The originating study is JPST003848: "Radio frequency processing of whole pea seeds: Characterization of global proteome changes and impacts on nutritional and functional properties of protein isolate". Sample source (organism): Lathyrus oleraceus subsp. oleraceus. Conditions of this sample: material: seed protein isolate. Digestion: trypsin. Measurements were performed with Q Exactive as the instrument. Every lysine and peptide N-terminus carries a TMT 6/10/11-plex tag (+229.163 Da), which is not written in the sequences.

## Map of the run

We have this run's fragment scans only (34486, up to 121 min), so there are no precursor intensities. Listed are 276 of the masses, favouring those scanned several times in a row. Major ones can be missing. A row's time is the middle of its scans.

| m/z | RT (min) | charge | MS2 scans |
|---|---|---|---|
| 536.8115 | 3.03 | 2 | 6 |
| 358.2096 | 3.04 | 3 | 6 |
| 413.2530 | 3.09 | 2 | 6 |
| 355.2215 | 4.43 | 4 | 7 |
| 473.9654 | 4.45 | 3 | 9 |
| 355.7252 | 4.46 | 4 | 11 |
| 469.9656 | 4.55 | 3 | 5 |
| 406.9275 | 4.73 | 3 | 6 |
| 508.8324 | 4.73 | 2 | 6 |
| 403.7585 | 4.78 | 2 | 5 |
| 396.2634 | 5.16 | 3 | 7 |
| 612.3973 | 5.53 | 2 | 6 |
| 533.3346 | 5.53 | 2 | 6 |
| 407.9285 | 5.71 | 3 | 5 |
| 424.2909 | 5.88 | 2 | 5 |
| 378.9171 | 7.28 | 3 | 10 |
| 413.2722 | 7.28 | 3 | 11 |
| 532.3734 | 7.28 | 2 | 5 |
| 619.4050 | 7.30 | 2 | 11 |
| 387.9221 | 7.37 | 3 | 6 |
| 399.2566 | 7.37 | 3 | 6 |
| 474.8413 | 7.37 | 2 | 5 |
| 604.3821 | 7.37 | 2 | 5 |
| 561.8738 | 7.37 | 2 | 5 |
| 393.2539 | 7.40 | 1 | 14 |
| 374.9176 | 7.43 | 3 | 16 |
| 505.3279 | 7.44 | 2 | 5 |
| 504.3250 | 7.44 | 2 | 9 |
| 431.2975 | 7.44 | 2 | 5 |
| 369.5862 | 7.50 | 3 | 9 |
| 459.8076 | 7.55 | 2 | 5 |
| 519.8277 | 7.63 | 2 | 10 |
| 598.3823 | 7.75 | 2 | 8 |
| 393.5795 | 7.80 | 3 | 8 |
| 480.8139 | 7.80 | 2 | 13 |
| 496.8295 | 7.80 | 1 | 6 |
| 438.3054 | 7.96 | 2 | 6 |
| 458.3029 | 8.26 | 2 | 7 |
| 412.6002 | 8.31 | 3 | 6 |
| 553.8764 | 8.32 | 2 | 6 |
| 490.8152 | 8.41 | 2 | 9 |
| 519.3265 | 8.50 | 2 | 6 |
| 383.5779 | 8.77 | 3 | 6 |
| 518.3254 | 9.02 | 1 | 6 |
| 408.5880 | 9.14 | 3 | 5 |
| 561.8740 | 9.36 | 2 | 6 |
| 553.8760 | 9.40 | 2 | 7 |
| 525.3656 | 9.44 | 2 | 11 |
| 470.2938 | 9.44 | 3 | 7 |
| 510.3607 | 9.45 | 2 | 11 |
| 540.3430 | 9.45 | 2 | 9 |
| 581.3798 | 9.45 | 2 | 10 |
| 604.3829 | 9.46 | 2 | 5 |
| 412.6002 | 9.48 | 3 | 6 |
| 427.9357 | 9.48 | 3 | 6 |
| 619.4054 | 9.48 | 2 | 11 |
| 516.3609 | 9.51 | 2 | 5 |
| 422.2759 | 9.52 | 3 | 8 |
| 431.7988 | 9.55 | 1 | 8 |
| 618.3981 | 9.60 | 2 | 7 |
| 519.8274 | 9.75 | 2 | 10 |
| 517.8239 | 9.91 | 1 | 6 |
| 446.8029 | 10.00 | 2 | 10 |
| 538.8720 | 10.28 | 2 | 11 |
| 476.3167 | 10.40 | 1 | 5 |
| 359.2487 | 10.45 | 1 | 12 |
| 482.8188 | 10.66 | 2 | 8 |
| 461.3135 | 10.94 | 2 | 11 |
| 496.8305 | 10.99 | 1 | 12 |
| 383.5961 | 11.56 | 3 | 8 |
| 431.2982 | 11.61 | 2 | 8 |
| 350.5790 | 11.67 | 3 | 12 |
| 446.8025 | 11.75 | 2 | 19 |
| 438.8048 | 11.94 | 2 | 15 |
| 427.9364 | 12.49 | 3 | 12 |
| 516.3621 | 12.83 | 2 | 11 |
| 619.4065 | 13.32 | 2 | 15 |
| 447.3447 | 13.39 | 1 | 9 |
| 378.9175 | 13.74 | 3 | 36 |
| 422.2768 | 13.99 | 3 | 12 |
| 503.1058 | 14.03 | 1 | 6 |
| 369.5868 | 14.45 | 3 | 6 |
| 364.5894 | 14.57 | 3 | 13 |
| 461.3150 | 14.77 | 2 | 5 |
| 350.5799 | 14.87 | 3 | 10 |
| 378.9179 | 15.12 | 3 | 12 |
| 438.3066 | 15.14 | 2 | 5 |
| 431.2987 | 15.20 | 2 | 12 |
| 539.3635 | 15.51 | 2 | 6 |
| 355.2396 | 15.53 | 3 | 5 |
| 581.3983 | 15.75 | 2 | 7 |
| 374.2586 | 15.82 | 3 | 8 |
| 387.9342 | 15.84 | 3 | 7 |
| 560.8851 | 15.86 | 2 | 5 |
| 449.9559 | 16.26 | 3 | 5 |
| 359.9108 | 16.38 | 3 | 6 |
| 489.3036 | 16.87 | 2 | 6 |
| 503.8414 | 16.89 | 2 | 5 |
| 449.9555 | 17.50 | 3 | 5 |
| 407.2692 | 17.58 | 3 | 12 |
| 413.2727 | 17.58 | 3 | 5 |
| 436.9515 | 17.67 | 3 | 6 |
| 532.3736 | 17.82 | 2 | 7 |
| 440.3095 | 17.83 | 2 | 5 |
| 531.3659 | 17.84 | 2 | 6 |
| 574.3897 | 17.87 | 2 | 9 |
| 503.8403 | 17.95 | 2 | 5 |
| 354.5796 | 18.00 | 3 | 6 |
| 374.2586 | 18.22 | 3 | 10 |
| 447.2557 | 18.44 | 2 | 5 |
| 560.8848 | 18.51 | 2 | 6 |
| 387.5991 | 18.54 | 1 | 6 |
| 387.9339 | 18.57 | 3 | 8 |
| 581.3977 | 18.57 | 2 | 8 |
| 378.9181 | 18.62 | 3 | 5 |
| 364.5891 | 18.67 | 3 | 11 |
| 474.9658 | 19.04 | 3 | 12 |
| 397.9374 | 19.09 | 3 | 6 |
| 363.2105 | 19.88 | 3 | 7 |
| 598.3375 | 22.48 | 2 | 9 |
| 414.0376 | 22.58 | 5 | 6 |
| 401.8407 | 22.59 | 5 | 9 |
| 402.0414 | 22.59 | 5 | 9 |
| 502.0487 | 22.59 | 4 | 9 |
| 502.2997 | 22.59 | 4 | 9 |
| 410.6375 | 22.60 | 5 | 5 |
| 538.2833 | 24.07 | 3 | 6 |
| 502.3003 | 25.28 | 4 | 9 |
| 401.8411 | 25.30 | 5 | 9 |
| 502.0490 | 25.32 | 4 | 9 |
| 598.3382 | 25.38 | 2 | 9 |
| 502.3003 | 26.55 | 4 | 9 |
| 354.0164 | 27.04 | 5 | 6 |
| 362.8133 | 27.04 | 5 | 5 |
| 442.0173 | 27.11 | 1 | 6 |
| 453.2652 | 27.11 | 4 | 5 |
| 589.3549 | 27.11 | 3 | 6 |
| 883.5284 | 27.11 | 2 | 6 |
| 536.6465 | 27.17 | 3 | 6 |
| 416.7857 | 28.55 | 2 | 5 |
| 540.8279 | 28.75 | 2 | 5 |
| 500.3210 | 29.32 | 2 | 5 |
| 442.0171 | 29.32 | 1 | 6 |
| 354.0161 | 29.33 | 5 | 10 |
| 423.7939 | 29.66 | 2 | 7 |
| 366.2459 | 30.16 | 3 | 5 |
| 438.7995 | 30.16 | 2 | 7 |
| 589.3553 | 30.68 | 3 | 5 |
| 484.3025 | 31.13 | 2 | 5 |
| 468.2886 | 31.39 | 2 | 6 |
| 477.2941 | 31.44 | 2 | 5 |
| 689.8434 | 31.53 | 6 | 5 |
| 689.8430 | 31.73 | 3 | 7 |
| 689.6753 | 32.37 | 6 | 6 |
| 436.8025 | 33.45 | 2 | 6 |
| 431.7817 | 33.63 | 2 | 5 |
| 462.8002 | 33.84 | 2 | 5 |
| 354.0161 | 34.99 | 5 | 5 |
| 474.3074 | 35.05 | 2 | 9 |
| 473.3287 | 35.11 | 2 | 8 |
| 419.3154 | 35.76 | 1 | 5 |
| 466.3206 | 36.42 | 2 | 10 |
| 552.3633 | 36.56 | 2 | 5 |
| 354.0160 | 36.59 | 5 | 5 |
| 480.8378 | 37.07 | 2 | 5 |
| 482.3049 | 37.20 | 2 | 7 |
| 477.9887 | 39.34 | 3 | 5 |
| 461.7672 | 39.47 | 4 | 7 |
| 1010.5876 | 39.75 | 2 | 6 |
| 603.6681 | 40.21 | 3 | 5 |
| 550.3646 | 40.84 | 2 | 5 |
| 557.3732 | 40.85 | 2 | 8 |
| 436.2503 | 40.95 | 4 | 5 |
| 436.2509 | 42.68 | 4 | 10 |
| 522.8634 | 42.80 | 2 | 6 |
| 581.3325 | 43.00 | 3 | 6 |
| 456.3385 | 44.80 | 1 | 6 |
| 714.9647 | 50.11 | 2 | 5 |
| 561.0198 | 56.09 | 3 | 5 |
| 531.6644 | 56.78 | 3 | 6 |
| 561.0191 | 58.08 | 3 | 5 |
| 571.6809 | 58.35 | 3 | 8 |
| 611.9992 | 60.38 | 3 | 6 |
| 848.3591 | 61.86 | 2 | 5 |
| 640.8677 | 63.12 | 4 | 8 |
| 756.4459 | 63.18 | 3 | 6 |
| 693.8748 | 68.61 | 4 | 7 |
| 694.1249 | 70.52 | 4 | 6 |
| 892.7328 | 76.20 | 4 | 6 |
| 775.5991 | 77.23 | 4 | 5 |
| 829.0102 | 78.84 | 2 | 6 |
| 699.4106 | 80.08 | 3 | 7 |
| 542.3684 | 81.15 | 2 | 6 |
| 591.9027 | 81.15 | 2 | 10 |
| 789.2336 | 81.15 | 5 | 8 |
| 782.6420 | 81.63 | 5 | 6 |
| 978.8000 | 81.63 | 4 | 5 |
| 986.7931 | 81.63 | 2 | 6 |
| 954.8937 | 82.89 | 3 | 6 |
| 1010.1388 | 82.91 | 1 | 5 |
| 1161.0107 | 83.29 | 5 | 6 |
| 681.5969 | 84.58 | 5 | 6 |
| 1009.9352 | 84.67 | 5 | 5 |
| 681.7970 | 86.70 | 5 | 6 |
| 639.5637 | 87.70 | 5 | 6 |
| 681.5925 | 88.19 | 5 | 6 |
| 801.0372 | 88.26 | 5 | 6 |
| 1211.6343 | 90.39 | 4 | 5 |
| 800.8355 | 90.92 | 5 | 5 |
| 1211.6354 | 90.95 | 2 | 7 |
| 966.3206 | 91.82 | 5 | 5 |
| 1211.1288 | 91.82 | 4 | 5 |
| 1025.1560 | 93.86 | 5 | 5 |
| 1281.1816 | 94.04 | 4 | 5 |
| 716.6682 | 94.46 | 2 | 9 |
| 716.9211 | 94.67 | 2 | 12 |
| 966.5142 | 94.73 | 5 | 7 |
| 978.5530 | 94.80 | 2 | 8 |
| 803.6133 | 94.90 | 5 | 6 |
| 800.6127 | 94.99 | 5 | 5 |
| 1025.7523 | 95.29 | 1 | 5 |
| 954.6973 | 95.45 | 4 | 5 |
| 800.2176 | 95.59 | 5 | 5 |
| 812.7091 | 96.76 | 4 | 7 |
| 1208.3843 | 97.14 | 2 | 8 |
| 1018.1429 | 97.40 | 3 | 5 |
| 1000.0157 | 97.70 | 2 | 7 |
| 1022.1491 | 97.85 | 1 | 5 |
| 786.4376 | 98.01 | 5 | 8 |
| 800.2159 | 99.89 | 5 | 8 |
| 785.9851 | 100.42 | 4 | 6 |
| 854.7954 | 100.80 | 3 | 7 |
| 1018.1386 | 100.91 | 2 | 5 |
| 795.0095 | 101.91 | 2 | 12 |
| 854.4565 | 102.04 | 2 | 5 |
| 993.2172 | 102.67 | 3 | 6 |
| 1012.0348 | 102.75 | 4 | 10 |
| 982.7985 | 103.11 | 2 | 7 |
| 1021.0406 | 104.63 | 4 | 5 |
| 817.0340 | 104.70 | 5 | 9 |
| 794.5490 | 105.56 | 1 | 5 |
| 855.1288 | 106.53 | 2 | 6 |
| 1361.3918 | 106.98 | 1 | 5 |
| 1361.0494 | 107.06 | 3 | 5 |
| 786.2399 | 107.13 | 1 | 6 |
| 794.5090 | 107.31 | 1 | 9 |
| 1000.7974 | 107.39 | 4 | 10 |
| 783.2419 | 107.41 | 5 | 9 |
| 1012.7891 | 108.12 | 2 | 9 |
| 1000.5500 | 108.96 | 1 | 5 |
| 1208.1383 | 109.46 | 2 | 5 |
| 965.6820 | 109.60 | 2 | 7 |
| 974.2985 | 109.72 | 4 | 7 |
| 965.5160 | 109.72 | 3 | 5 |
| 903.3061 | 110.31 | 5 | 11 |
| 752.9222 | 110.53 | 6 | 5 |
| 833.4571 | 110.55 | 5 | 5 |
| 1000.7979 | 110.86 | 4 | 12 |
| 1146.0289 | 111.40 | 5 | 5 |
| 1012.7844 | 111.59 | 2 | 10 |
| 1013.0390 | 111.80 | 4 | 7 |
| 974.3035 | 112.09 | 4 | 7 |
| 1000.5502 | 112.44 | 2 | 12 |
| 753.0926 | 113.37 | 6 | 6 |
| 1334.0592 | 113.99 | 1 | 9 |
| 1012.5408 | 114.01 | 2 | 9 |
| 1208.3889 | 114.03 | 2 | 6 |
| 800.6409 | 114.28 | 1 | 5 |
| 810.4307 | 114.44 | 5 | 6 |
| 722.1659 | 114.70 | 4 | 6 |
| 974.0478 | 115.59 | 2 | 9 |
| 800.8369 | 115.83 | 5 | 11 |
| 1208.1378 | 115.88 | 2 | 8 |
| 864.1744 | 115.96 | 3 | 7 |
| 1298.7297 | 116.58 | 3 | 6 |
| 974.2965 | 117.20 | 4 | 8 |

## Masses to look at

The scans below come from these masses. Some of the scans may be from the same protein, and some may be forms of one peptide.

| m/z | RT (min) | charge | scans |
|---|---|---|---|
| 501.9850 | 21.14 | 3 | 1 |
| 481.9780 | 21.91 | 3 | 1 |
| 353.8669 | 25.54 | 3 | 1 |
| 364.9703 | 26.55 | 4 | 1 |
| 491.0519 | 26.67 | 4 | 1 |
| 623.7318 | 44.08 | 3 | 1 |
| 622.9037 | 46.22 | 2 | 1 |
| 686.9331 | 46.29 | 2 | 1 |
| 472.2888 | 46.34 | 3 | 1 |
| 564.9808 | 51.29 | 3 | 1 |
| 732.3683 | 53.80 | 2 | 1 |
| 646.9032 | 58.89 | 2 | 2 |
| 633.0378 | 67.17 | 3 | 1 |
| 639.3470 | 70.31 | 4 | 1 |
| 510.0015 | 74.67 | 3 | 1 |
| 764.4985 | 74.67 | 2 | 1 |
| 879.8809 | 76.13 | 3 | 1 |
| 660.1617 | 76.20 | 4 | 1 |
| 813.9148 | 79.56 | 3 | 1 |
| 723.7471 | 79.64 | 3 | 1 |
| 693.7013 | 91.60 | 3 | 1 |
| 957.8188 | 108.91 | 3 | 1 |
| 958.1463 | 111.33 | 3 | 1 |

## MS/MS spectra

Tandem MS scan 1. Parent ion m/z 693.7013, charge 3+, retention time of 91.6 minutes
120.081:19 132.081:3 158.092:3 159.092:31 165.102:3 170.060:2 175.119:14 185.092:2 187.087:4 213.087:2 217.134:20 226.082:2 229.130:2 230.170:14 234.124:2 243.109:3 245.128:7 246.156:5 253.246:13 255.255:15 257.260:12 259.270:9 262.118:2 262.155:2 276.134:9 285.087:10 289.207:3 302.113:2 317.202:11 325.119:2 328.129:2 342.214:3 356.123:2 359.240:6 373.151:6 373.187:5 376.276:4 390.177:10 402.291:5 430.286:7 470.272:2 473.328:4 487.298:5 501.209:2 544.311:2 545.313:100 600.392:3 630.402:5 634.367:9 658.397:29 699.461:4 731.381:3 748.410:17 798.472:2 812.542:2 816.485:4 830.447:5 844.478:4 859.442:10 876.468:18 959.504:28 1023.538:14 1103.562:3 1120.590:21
Assignment: SLDLWDPFQNFQLAR
Match probability: 99%
Source protein: Pisum sativum 17.9 kDa heat shock protein (hsp17.9) (Q41028)
Annotated peaks: b3 545.313, imm W 159.092, b4 658.397, b6 959.504, y9 1120.590, int PF-28 217.134, imm F 120.081, y7 876.468, y6 748.410, intact tag 230.170, y1 175.119, y8 1023.538, b1 317.202, y7-17 859.442, int FQN 390.177, y5 634.367, int FQ 276.134, int PF 245.128, b2 430.286, y3 359.240, y2 246.156, y4 487.298, a4 630.402, a2 402.291, int PFQ 373.187, a5 816.485, b5 844.478, a1 289.207, y1-17 158.092, y6-17 731.381, y3-17 342.214, int QN 243.109, y9-17 1103.562, int NF 262.118, y4-17 470.272, y2-17 229.130, int DP-28 185.092, int WD 302.113, int DP 213.087, int NF-28 234.124

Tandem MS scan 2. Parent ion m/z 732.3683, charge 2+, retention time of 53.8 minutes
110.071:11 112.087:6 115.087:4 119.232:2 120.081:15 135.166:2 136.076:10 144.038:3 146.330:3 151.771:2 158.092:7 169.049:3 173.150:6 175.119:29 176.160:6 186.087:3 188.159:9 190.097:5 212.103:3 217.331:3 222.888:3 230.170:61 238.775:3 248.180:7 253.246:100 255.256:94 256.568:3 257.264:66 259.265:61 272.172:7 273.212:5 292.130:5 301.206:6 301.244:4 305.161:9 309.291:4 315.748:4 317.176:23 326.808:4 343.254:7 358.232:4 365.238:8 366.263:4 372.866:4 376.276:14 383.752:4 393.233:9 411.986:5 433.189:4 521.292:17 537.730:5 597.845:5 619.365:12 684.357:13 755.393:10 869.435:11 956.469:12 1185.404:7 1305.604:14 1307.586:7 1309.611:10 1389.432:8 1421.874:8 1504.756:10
Assignment: YQYANSWFR
Match probability: 99%
Source protein: Alpha-mannosidase (KIW84_033127, A0A9D4XVU4)
Annotated peaks: intact tag 230.170, y1 175.119, b2 521.292, imm F 120.081, b3 684.357, b6 956.469, b5 869.435, imm Y 136.076, b4 755.393, b1 393.233, y2-17 305.161, a1 365.238, y1-17 158.092, imm R-17 112.087

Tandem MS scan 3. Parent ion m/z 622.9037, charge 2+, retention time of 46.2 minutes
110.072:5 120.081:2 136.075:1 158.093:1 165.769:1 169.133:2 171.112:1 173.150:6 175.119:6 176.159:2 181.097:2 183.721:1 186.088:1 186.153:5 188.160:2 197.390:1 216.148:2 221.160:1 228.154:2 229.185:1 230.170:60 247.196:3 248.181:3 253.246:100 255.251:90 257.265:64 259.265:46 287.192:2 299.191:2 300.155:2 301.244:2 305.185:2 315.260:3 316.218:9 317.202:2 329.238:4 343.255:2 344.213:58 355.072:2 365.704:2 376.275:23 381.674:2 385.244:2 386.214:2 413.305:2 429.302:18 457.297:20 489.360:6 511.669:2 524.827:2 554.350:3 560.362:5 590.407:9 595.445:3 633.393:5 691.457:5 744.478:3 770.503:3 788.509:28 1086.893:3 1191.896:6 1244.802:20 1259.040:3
Assignment: NIPTTLK
Match probability: 99%
Source protein: Bifunctional aspartokinase/homoserine dehydrogenase 1 (KIW84_071920, A0A9D4ZWH6)
Annotated peaks: intact tag 230.170, b1 344.213, y5 788.509, y1 376.275, b2 457.297, prec 1244.802, a2 429.302, a1 316.218, y3 590.407, y2 489.360, y4 691.457, b3 554.350, y5-18 770.503, int PTT 300.155

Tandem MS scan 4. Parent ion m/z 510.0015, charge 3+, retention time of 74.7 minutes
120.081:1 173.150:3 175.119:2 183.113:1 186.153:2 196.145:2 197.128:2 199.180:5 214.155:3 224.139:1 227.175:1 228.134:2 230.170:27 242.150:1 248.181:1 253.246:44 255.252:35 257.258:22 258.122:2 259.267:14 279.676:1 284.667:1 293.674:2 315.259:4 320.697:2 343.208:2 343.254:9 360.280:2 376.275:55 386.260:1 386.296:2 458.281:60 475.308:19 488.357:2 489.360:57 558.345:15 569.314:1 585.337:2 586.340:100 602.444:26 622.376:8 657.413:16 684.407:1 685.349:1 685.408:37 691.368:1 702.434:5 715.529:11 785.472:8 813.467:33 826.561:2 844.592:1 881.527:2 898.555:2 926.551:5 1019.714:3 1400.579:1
Assignment: LDQVQLLLK
Match probability: 99%
Source protein: 2,3-bisphosphoglycerate-independent phosphoglycerate mutase (KIW84_033850, A0A9D5B3P8)
Annotated peaks: b3 586.340, b2 458.281, y2 489.360, y1 376.275, b4 685.408, b5 813.467, intact tag 230.170, y3 602.444, a4 657.413, a3 558.345, y4 715.529, b1 343.254, a5 785.472, int LL-28 199.180, b6 926.551, a1 315.259, int QL-28 214.155, y5-17 826.561, int QV 228.134, a6 898.555, int QL 242.150, int LL 227.175, b3-17 569.314

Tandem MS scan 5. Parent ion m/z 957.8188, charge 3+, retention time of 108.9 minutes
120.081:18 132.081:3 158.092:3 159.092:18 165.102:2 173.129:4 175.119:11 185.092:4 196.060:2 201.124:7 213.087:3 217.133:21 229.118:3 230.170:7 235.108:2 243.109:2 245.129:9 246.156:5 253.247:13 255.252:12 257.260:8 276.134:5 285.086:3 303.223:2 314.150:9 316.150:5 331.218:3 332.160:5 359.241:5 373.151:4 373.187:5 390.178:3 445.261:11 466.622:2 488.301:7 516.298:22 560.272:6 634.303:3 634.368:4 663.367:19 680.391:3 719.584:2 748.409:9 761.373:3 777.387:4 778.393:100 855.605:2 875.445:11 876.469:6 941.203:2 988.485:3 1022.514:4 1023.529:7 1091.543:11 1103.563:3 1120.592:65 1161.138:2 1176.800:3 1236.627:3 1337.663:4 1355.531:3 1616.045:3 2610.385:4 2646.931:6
Compared with scan 1, the neutral mass is about 792.35 Da heavier. The peaks in common include scan 1's y1, y2, y3, y5, y6, y7, y8 and y9. Moved by the same mass: scan 1's b3 to 1337.663 (b10 here).
Assignment: TNAFDPFSLDLWDPFQNFQLAR
Match probability: 99%
Source protein: Pisum sativum 17.9 kDa heat shock protein (hsp17.9) (Q41028)
Annotated peaks: b5 778.393, y9 1120.592, b3 516.298, int PF-28 217.133, b4 663.367, imm F 120.081, imm W 159.092, b2 445.261, b6 875.445, b8-18 1091.543, y1 175.119, int PFS-18 314.150, int PF 245.129, y6 748.409, a3 488.301, int SL 201.124, y8 1023.529, intact tag 230.170, int PFSLD 560.272, y7 876.469, int PFQ 373.187, y2 246.156, int SLD 316.150, int PFS 332.160, int FQ 276.134, y3 359.241, int SL-28 173.129, y5 634.368, b7 1022.514, int DP-28 185.092, b10 1337.663, int FQN 390.178, y1-17 158.092, y9-17 1103.563, b1 331.218, int LD 229.118, b5-17 761.373, int DP 213.087, int QN 243.109, a1 303.223, int FS 235.108

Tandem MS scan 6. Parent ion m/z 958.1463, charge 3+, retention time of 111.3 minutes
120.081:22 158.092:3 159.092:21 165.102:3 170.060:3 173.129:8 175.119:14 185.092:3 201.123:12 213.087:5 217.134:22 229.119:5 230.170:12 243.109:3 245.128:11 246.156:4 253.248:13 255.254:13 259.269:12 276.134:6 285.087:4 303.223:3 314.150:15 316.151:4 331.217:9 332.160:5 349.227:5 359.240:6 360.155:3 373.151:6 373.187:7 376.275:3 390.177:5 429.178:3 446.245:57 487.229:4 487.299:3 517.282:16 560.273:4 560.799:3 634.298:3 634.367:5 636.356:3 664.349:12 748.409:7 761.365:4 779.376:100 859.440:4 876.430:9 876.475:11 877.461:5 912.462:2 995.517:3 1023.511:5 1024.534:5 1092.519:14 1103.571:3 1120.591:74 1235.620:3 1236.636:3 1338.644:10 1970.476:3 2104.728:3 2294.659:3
Relative to scan 5, this peptide measures about 0.98 Da heavier. The peaks in common include scan 5's b1, y1, y2, y3, y5, y6, y7 and y9. Shifted by that mass: that scan's b2 to 446.245, b3 to 517.282, b4 to 664.349, b5 to 779.376, b6 to 876.430.
Assignment: TN(+0.98)AFDPFSLDLWDPFQNFQLAR
Match probability: 99%
Source protein: Pisum sativum 17.9 kDa heat shock protein (hsp17.9) (Q41028)
Annotated peaks: b5 779.376, y9 1120.591, b2 446.245, int PF-28 217.134, imm F 120.081, imm W 159.092, b3 517.282, int PFS-18 314.150, y1 175.119, b8-18 1092.519, intact tag 230.170, b4 664.349, int SL 201.123, y7 876.475, int PF 245.128, b10 1338.644, b1 331.217, b6 876.430, int SL-28 173.129, y6 748.409, int PFQ 373.187, int FQ 276.134, y3 359.240, int FQN 390.177, int PFS 332.160, y5 634.367, int LD 229.119, int DP 213.087, y2 246.156, int PFSLD 560.273, y7-17 859.440, b5-18 761.365, int PFQN 487.229, int SLD 316.151, a1 303.223, y4 487.299, y9-17 1103.571, int PFQNF 634.298, int DP-28 185.092, int QN 243.109, y1-17 158.092, y9(2+) 560.799, y10 1235.620, a4 636.356, int FDP 360.155

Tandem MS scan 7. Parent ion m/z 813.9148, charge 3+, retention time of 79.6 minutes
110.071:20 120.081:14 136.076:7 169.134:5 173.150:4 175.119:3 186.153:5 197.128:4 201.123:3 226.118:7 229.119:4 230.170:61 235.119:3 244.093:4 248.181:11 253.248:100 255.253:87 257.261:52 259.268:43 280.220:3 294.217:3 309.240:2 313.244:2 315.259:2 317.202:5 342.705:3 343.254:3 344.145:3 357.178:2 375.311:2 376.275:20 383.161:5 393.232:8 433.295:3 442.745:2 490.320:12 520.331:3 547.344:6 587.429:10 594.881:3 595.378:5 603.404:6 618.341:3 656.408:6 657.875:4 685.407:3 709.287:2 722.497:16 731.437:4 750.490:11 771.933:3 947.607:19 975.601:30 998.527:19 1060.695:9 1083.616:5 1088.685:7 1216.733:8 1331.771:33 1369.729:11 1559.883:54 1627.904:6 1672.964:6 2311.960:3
Assignment: no peptide assigned

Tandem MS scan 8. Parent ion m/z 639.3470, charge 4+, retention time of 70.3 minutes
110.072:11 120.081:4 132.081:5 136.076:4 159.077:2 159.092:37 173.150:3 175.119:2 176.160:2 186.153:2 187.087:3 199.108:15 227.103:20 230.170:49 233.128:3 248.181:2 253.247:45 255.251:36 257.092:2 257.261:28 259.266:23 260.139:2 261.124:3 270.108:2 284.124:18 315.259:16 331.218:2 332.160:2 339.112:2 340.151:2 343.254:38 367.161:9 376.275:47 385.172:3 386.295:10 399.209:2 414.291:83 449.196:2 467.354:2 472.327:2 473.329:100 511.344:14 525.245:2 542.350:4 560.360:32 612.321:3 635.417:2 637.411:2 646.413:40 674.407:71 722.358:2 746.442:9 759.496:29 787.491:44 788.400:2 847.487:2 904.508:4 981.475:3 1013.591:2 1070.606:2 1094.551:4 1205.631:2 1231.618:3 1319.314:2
Assignment: ESFETGTLHLIGLLSDGGVHSR
Match probability: 90%
Source protein: 2,3-bisphosphoglycerate-independent phosphoglycerate mutase (KIW84_033850, A0A9D5B3P8)
Annotated peaks: intact tag 230.170, imm H 110.072, b8 1094.551, imm F 120.081, b7 981.475, b9 1231.618, y6 612.321, y1 175.119, b4 722.358, y3 399.209, a1 331.218
Further peaks fit a co-eluting peptide: LAPYLPEGTWSPK, charge 3, m/z 639.70; its peaks: y1 376.275, b2 414.291, y2 473.329, b3 511.344, y3 560.360, b4 674.407, y4 746.442, b5 787.491, y5 847.487, y6 904.508, b7 1013.591, b8 1070.606

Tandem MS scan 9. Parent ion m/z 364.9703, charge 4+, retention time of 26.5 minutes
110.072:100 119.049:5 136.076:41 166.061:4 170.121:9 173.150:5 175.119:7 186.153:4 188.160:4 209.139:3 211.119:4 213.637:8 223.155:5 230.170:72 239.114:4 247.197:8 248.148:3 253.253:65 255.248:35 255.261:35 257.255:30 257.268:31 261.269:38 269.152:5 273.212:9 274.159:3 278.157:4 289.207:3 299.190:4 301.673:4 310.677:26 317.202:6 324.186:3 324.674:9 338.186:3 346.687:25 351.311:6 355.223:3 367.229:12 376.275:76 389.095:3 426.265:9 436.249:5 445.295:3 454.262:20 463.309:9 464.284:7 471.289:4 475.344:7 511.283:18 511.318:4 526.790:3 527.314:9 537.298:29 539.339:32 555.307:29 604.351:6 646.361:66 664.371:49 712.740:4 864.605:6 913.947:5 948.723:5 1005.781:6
Assignment: SHTHLIYK
Match probability: 90%
Source protein: Uncharacterized protein (KIW84_058437, A0A9D4X7D9)
Annotated peaks: imm H 110.072, y1 376.275, intact tag 230.170, imm Y 136.076, y2 539.339, b3 555.307, b3-18 537.298, b4(2+) 346.687, b2 454.262, a2 426.265, a3 527.314, b1 317.202, b2-18 436.249, b5(3+) 269.152, b3(2+) 278.157, a1 289.207

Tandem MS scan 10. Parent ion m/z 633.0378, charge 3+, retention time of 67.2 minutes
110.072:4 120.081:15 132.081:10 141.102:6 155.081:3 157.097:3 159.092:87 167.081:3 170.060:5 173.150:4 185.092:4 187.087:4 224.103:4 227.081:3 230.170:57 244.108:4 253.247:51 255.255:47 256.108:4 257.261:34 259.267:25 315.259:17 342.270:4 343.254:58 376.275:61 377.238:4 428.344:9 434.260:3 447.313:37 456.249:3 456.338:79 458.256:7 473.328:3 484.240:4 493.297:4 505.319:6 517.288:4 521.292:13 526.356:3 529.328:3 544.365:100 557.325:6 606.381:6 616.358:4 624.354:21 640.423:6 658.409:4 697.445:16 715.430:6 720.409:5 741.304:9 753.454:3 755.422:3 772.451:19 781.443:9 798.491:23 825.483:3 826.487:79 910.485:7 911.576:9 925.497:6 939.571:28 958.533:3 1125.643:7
Assignment: IIPSGELWGGNPAK
Match probability: 99%
Source protein: Gamma carbonic anhydrase-like 2 (KIW84_070965, A0A9D4VIZ5)
Annotated peaks: y3 544.365, imm W 159.092, b2 456.338, b6 826.487, y1 376.275, b1 343.254, intact tag 230.170, y2 447.313, b7 939.571, a6 798.491, y6 772.451, a1 315.259, b5 697.445, a2 428.344, a7 911.576, b8 1125.643, y5 715.430, b4 640.423, int PS 185.092, int PSGEL 484.240, y4 658.409, int WG 244.108, y3-18 526.356, y7 958.533, y6-17 755.422, int PS-18 167.081, int PS-28 157.097

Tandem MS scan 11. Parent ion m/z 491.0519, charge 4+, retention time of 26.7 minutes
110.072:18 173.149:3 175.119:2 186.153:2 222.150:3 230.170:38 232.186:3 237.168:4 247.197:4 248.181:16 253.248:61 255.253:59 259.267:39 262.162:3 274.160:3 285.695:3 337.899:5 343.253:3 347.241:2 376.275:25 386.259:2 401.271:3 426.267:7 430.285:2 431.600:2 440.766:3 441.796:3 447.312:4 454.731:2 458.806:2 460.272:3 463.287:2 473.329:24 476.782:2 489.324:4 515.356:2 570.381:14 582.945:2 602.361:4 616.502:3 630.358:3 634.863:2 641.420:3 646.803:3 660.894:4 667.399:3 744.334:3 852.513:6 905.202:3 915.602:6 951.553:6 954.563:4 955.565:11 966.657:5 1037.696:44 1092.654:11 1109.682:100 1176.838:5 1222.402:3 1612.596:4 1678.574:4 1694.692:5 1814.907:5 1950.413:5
Assignment: GRPPKDPNAPPK
Match probability: 99%
Source protein: HMG-I/Y (Q43877)
Annotated peaks: b6 1109.682, intact tag 230.170, y1 376.275, y2 473.329, y3 570.381, b6-17 1092.654, b2-17 426.267, y6 852.513, b5-17(2+) 489.324, b8(2+) 660.894, y2(2+) 237.168, int PPKD 667.399, y3(2+) 285.695, b2(2+) 222.150, y4 641.420, b3-17(2+) 262.162

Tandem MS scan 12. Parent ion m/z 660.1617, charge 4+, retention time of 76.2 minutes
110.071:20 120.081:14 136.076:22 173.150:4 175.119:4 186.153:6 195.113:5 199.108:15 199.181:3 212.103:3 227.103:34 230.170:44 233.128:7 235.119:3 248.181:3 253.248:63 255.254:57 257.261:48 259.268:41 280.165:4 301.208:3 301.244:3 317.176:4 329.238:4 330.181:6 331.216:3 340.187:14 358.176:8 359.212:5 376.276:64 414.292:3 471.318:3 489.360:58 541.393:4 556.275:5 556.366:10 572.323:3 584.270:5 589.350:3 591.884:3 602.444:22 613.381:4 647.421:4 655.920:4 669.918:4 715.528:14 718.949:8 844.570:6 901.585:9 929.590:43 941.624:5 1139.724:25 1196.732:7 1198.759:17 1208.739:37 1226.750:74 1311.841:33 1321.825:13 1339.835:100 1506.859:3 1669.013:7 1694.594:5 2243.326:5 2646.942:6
Assignment: EVNKPLSLPPYPELILK
Match probability: 99%
Source protein: HMG-I/Y (Q43877)
Annotated peaks: b8 1339.835, b7 1226.750, y1 376.276, y2 489.360, intact tag 230.170, b4 929.590, b7-18 1208.739, int PE 227.103, a8 1311.841, b6 1139.724, y3 602.444, imm Y 136.076, a7 1198.759, int PE-28 199.108, y4 715.528, int PEL 340.187, b8-18 1321.825, a4 901.585, b9(2+) 718.949, int PPY 358.176, y5 844.570, int PP 195.113, int PPYPE 584.270, y6 941.624, b1 359.212, y6(2+) 471.318, b3 572.323, a1 331.216

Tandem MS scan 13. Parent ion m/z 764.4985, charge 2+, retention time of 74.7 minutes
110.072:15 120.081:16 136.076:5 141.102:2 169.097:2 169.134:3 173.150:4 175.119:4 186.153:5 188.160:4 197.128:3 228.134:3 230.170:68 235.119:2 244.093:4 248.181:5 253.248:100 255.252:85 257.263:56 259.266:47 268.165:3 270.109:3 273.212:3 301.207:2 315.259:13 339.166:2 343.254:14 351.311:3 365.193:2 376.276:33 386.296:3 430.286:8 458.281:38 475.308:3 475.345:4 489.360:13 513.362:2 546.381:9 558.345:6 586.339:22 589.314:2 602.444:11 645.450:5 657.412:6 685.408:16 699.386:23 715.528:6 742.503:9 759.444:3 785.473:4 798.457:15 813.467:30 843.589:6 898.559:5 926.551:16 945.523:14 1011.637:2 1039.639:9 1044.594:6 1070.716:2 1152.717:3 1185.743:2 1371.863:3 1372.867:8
Same neutral mass as scan 4, at another charge and at about the same time. Shared peaks include that scan's b3, b4, b5, b6, y1, y2, y3 and y4.
Assignment: LDQVQLLLK
Match probability: 99%
Source protein: 2,3-bisphosphoglycerate-independent phosphoglycerate mutase (KIW84_033850, A0A9D5B3P8)
Annotated peaks: intact tag 230.170, b2 458.281, y1 376.276, b5 813.467, b3 586.339, b6 926.551, b4 685.408, b1 343.254, y2 489.360, a1 315.259, y3 602.444, b7 1039.639, a2 430.286, a4 657.412, a3 558.345, y4 715.528, y5 843.589, a6 898.559, a5 785.473, b8 1152.717, y7 1070.716, a7 1011.637, y8 1185.743

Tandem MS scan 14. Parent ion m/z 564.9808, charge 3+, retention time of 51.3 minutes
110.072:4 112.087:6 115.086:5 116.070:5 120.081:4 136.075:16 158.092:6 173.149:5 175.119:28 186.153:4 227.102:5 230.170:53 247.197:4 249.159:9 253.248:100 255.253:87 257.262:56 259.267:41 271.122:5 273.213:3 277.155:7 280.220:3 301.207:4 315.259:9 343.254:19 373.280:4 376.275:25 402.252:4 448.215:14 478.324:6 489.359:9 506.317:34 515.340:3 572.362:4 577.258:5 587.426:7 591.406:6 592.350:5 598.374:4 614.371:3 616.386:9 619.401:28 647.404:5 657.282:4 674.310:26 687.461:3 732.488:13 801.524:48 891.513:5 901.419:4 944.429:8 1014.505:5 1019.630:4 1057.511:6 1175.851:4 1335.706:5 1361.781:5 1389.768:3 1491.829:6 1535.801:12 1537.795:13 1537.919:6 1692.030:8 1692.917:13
Assignment: LYIIMRPESGER
Match probability: 99%
Source protein: Uncharacterized protein (KIW84_058437, A0A9D4X7D9)
Annotated peaks: intact tag 230.170, b2 506.317, b3 619.401, y1 175.119, y6 674.310, b1 343.254, imm Y 136.075, y4 448.215, b4 732.488, a1 315.259, y8-17 944.429, y9-17 1057.511, imm R-17 112.087, y1-17 158.092, a2 478.324, a3 591.406, y5 577.258, a10 1361.781, y6-17 657.282, b6 1019.630, b10 1389.768

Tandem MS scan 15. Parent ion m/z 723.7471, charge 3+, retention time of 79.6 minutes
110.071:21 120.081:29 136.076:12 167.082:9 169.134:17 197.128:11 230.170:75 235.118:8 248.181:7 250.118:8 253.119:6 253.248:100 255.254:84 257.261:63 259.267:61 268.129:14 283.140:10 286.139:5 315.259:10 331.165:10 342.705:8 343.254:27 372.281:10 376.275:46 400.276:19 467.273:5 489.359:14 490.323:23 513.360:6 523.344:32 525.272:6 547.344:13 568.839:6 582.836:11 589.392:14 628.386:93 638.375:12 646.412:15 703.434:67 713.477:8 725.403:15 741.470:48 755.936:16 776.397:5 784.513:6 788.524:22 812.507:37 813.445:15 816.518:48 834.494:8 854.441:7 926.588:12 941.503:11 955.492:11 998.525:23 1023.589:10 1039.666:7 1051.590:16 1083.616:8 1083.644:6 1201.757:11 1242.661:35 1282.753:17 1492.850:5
Assignment: IFVGGLPSTITESDFK
Match probability: 99%
Source protein: RRM domain-containing protein (KIW84_054807, A0A9D4WU20)
Annotated peaks: intact tag 230.170, b5 703.434, b6 816.518, y1 376.275, y2 523.344, imm F 120.081, b1 343.254, b2 490.323, a6 788.524, b4 646.412, y4 725.403, int PST-18 268.129, b3 589.392, y3 638.375, y6 955.492, a1 315.259, y5 854.441, b9-18 1083.644, int PST 286.139

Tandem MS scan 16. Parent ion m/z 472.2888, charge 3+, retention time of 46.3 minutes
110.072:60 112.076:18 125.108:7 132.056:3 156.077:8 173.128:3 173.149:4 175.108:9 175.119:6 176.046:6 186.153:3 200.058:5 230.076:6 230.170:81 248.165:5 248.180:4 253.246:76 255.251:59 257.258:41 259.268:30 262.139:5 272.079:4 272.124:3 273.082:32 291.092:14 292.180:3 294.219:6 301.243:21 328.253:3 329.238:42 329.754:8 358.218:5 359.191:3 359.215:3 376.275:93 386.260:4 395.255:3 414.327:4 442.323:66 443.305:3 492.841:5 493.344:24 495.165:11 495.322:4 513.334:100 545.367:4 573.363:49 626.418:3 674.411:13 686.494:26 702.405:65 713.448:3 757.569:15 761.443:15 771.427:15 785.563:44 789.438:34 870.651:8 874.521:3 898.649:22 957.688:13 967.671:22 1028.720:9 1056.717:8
Assignment: VLMESIHK
Match probability: 99%
Source protein: Ribosomal protein L19 (KIW84_030949, A0A9D4XQP2)
Annotated peaks: y2 513.334, y1 376.275, intact tag 230.170, b2 442.323, b4 702.405, imm H 110.072, b3 573.363, b1 329.238, b5 789.438, a1 301.243, b5-18 771.427, a5 761.443, a4 674.411, a2 414.327, y2-18 495.322, a3 545.367, y3 626.418, y4 713.448

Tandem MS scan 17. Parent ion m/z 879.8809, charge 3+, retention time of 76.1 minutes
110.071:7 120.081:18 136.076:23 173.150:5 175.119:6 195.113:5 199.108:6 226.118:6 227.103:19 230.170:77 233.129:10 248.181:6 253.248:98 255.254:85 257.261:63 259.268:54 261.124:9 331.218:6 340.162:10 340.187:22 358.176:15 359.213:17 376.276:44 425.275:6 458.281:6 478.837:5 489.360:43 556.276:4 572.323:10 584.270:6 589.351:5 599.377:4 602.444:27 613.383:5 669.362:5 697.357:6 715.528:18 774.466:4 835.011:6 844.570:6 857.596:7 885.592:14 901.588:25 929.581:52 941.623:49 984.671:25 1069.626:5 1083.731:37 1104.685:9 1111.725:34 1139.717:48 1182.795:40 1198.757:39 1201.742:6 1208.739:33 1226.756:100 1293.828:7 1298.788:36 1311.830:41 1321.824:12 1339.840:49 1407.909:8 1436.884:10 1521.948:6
The same neutral mass as scan 12, in a different charge state and at about the same time. Recurring here: scan 12's b7, b8, y1, y2, y3, y4, y5 and y6.
Assignment: EVNKPLSLPPYPELILK
Match probability: 99%
Source protein: HMG-I/Y (Q43877)
Annotated peaks: b7 1226.756, intact tag 230.170, b4 929.581, y6 941.623, b8 1339.840, b6 1139.717, y1 376.276, y2 489.360, a7 1198.757, y9 1298.788, a6 1111.725, b7-18 1208.739, y3 602.444, a4 901.588, imm Y 136.076, int PEL 340.187, int PE 227.103, y4 715.528, b1 359.213, int PPY 358.176, b8-18 1321.824, int PY-28 233.129, b3 572.323, b9 1436.884, int PY 261.124, y7 1104.685, b2 458.281, y5 844.570, a1 331.218, y8 1201.742, int PE-28 199.108, int PPYPEL 697.357, int PPYPE 584.270, int PP 195.113

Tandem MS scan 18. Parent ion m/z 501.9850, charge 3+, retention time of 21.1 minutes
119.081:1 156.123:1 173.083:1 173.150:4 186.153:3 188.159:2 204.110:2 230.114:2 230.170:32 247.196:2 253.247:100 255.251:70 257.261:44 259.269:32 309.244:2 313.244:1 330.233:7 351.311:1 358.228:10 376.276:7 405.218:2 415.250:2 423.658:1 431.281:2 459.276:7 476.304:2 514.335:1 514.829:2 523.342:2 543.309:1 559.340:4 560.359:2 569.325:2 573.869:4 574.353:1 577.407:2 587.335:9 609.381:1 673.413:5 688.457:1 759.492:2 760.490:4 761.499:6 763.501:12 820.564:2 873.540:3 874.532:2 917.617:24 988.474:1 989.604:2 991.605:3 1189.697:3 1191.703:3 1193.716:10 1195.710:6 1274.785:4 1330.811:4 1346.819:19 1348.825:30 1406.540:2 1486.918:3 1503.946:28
Assignment: QTQPSKK
Match probability: 85%
Not ruled out: something unlisted 15%
Source protein: Ribosomal protein L19 (KIW84_030949, A0A9D4XQP2)
Annotated peaks: intact tag 230.170, prec 1503.946, y4 917.617, b1 358.228, b3 587.335, y1 376.276, a1 330.233, b2 459.276, y6(2+) 573.869, a3 559.340, a2 431.281, y3 820.564, y5-17(2+) 514.829, b3-18 569.325, y5(2+) 523.342, y5-18(2+) 514.335

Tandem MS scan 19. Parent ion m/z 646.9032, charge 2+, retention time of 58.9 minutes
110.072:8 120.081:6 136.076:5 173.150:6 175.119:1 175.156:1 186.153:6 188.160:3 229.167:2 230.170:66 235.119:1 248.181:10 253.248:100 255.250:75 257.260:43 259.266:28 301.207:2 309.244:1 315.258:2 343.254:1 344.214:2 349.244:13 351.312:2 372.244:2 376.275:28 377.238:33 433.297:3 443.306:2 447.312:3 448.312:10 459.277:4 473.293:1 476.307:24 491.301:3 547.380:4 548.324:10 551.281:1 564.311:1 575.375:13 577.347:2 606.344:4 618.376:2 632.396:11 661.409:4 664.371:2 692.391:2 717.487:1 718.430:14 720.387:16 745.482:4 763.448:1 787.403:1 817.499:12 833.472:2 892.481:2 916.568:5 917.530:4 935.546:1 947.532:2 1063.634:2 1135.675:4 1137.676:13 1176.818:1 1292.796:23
Assignment: FVVGLGDK
Match probability: 99%
Source protein: 26S proteasome regulatory subunit 7 (KIW84_045619, A0A9D4XKM9)
Annotated peaks: intact tag 230.170, b1 377.238, y1 376.275, b2 476.307, prec 1292.796, y5 718.430, a1 349.244, b3 575.375, y6 817.499, b4 632.396, a2 448.312, y3 548.324, imm F 120.081, y7 916.568, y4 661.409, b7 917.530, b5 745.482, a3 547.380, y2 491.301, a5 717.487, y2-18 473.293

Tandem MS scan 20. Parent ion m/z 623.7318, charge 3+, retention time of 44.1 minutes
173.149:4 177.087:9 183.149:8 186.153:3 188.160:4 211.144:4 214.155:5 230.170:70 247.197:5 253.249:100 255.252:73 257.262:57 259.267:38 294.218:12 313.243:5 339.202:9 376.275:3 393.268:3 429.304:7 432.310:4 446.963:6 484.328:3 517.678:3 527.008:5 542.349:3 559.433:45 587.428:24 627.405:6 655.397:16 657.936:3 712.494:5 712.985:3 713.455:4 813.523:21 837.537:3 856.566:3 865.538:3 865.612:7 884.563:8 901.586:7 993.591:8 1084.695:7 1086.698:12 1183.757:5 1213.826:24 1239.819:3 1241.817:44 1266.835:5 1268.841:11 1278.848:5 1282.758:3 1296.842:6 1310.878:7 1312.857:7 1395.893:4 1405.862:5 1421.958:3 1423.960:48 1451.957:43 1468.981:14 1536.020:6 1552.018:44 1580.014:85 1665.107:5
Assignment: KPEAKPIQITG
Match probability: 98%
Source protein: Pisum sativum 17.9 kDa heat shock protein (hsp17.9) (Q41028)
Annotated peaks: b8 1580.014, intact tag 230.170, a7 1423.960, a1 559.433, b5 1241.817, a8 1552.018, b7 1451.957, a5 1213.826, b1 587.428, b3 813.523, int PEAK 655.397, b1(2+) 294.218, y2 177.087, int PIQ 339.202, b4 884.563, int PEAKPI 865.538, a4 856.566, y10 1282.758

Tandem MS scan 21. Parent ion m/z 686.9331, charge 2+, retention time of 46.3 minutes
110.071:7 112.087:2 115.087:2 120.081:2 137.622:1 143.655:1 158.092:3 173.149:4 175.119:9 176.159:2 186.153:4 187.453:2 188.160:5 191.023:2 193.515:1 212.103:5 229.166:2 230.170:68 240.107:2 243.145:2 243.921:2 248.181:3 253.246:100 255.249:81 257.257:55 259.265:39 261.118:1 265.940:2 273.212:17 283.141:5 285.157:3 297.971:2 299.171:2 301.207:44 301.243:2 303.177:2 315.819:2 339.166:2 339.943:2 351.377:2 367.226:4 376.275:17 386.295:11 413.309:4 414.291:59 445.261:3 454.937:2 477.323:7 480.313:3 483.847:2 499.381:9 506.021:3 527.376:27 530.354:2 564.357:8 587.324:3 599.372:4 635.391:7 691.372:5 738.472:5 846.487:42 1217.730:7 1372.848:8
Assignment: ALLPNASTK
Match probability: 99%
Source protein: ATP-dependent Clp protease proteolytic subunit (KIW84_065795, A0A9D5AAQ2)
Annotated peaks: intact tag 230.170, b2 414.291, b1 301.207, y6 846.487, b3 527.376, y1 376.275, a1 273.212, a2 386.295, a3 499.381, prec 1372.848, y3 564.357, y4 635.391, y2 477.323, b5 738.472, int PNA 283.141

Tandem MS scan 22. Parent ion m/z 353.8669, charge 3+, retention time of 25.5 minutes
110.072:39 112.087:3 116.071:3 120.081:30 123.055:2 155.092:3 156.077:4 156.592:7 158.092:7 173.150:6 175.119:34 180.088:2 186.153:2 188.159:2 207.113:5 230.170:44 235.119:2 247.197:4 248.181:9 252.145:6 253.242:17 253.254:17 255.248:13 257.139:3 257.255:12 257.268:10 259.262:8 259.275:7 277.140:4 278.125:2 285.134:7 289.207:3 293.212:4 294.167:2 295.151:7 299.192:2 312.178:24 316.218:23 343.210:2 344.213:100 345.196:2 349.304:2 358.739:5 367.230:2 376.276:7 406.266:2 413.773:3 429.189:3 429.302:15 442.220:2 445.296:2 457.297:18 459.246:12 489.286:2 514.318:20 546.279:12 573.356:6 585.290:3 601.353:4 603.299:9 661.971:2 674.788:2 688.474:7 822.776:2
Assignment: NLGSFHR
Match probability: 99%
Source protein: caffeate O-methyltransferase (KIW84_030048, A0A9D4XRZ6)
Annotated peaks: b1 344.213, intact tag 230.170, imm H 110.072, y1 175.119, imm F 120.081, y2 312.178, a1 316.218, b3 514.318, b2 457.297, a2 429.302, y4 546.279, y3 459.246, y5 603.299, y2(2+) 156.592, y2-17 295.151, y1-17 158.092, int FH 285.134, a4 573.356, b4 601.353, int FH-28 257.139, imm R-17 112.087, int GSFH 429.189, y5-18 585.290, y3-17 442.220, y2-18 294.167

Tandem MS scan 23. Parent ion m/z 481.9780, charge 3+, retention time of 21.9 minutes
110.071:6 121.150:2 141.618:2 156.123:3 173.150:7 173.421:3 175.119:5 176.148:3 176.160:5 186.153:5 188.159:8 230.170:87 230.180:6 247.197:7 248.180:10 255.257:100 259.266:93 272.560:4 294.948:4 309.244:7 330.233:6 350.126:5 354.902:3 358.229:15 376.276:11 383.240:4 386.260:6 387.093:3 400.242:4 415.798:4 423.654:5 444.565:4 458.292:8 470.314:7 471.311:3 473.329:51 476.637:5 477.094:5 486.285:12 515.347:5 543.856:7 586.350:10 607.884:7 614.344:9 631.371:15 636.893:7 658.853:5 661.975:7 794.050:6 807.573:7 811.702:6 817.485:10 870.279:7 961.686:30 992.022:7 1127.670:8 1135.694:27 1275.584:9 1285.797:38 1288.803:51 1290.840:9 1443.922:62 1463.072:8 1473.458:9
Assignment: QGAQKPK
Match probability: 90%
Source protein: Uncharacterized protein (KIW84_040264, A0A9D5API2)
Annotated peaks: intact tag 230.170, prec 1443.922, y2 473.329, b1 358.229, b3 486.285, y1 376.276, a4 586.350, b4 614.344, a3 458.292, y6(2+) 543.856, a1 330.233, y5(2+) 515.347, y3(2+) 415.798, y4-17(2+) 471.311

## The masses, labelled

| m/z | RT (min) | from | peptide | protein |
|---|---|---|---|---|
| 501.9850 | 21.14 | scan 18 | QTQPSKK | Ribosomal protein L19 (A0A9D4XQP2) |
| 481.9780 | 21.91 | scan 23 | QGAQKPK | Uncharacterized protein (A0A9D5API2) |
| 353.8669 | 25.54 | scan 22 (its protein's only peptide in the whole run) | NLGSFHR | caffeate O-methyltransferase (A0A9D4XRZ6) (rests on one peptide) |
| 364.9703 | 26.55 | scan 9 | SHTHLIYK | Uncharacterized protein (A0A9D4X7D9) |
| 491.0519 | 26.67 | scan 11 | GRPPKDPNAPPK | HMG-I/Y (Q43877) |
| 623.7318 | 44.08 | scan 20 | KPEAKPIQITG | Pisum sativum 17.9 kDa heat shock protein (hsp17.9) (Q41028) |
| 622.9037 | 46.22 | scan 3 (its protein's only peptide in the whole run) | NIPTTLK | Bifunctional aspartokinase/homoserine dehydrogenase 1 (A0A9D4ZWH6) (rests on one peptide) |
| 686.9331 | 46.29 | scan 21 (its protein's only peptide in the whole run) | ALLPNASTK | ATP-dependent Clp protease proteolytic subunit (A0A9D5AAQ2) (rests on one peptide) |
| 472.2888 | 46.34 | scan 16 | VLMESIHK | Ribosomal protein L19 (A0A9D4XQP2) |
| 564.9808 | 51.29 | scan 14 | LYIIMRPESGER | Uncharacterized protein (A0A9D4X7D9) |
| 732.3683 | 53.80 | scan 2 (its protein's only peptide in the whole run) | YQYANSWFR | Alpha-mannosidase (A0A9D4XVU4) (rests on one peptide) |
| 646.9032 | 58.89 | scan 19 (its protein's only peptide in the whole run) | FVVGLGDK | 26S proteasome regulatory subunit 7 (A0A9D4XKM9) (rests on one peptide) |
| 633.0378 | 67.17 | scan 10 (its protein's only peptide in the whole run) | IIPSGELWGGNPAK | Gamma carbonic anhydrase-like 2 (A0A9D4VIZ5) (rests on one peptide) |
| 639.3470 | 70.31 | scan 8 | ESFETGTLHLIGLLSDGGVHSR | 2,3-bisphosphoglycerate-independent phosphoglycerate mutase (A0A9D5B3P8) |
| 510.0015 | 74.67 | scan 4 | LDQVQLLLK | 2,3-bisphosphoglycerate-independent phosphoglycerate mutase (A0A9D5B3P8) |
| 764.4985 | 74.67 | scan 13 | LDQVQLLLK | 2,3-bisphosphoglycerate-independent phosphoglycerate mutase (A0A9D5B3P8) |
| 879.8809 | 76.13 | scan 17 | EVNKPLSLPPYPELILK | HMG-I/Y (Q43877) |
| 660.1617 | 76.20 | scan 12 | EVNKPLSLPPYPELILK | HMG-I/Y (Q43877) |
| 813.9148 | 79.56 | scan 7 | unassigned | - |
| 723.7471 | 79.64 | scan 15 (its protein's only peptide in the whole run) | IFVGGLPSTITESDFK | RRM domain-containing protein (A0A9D4WU20) (rests on one peptide) |
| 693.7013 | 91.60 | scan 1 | SLDLWDPFQNFQLAR | Pisum sativum 17.9 kDa heat shock protein (hsp17.9) (Q41028) |
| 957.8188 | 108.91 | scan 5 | TNAFDPFSLDLWDPFQNFQLAR | Pisum sativum 17.9 kDa heat shock protein (hsp17.9) (Q41028) |
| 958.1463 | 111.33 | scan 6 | TN(+0.98)AFDPFSLDLWDPFQNFQLAR | Pisum sativum 17.9 kDa heat shock protein (hsp17.9) (Q41028) |

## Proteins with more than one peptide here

- Scans 1, 5, 6 and 20: 3 peptides of Pisum sativum 17.9 kDa heat shock protein (hsp17.9) (Q41028). These scans cover residues 12-33 and 145-155 of its 155 residues.
- Scans 4, 8 and 13: 2 peptides of 2,3-bisphosphoglycerate-independent phosphoglycerate mutase (KIW84_033850, A0A9D5B3P8). These scans cover residues 121-151 of its 558 residues.
- Scans 9 and 14: 2 peptides of Uncharacterized protein (KIW84_058437, A0A9D4X7D9). These scans cover residues 45-56 and 151-158 of its 282 residues.
- Scans 11, 12 and 17: 2 peptides of HMG-I/Y (Q43877). These scans cover residues 5-21 and 114-125 of its 197 residues.
- Scans 16 and 18: 2 peptides of Ribosomal protein L19 (KIW84_030949, A0A9D4XQP2). These scans cover residues 140-147 and 209-215 of its 222 residues.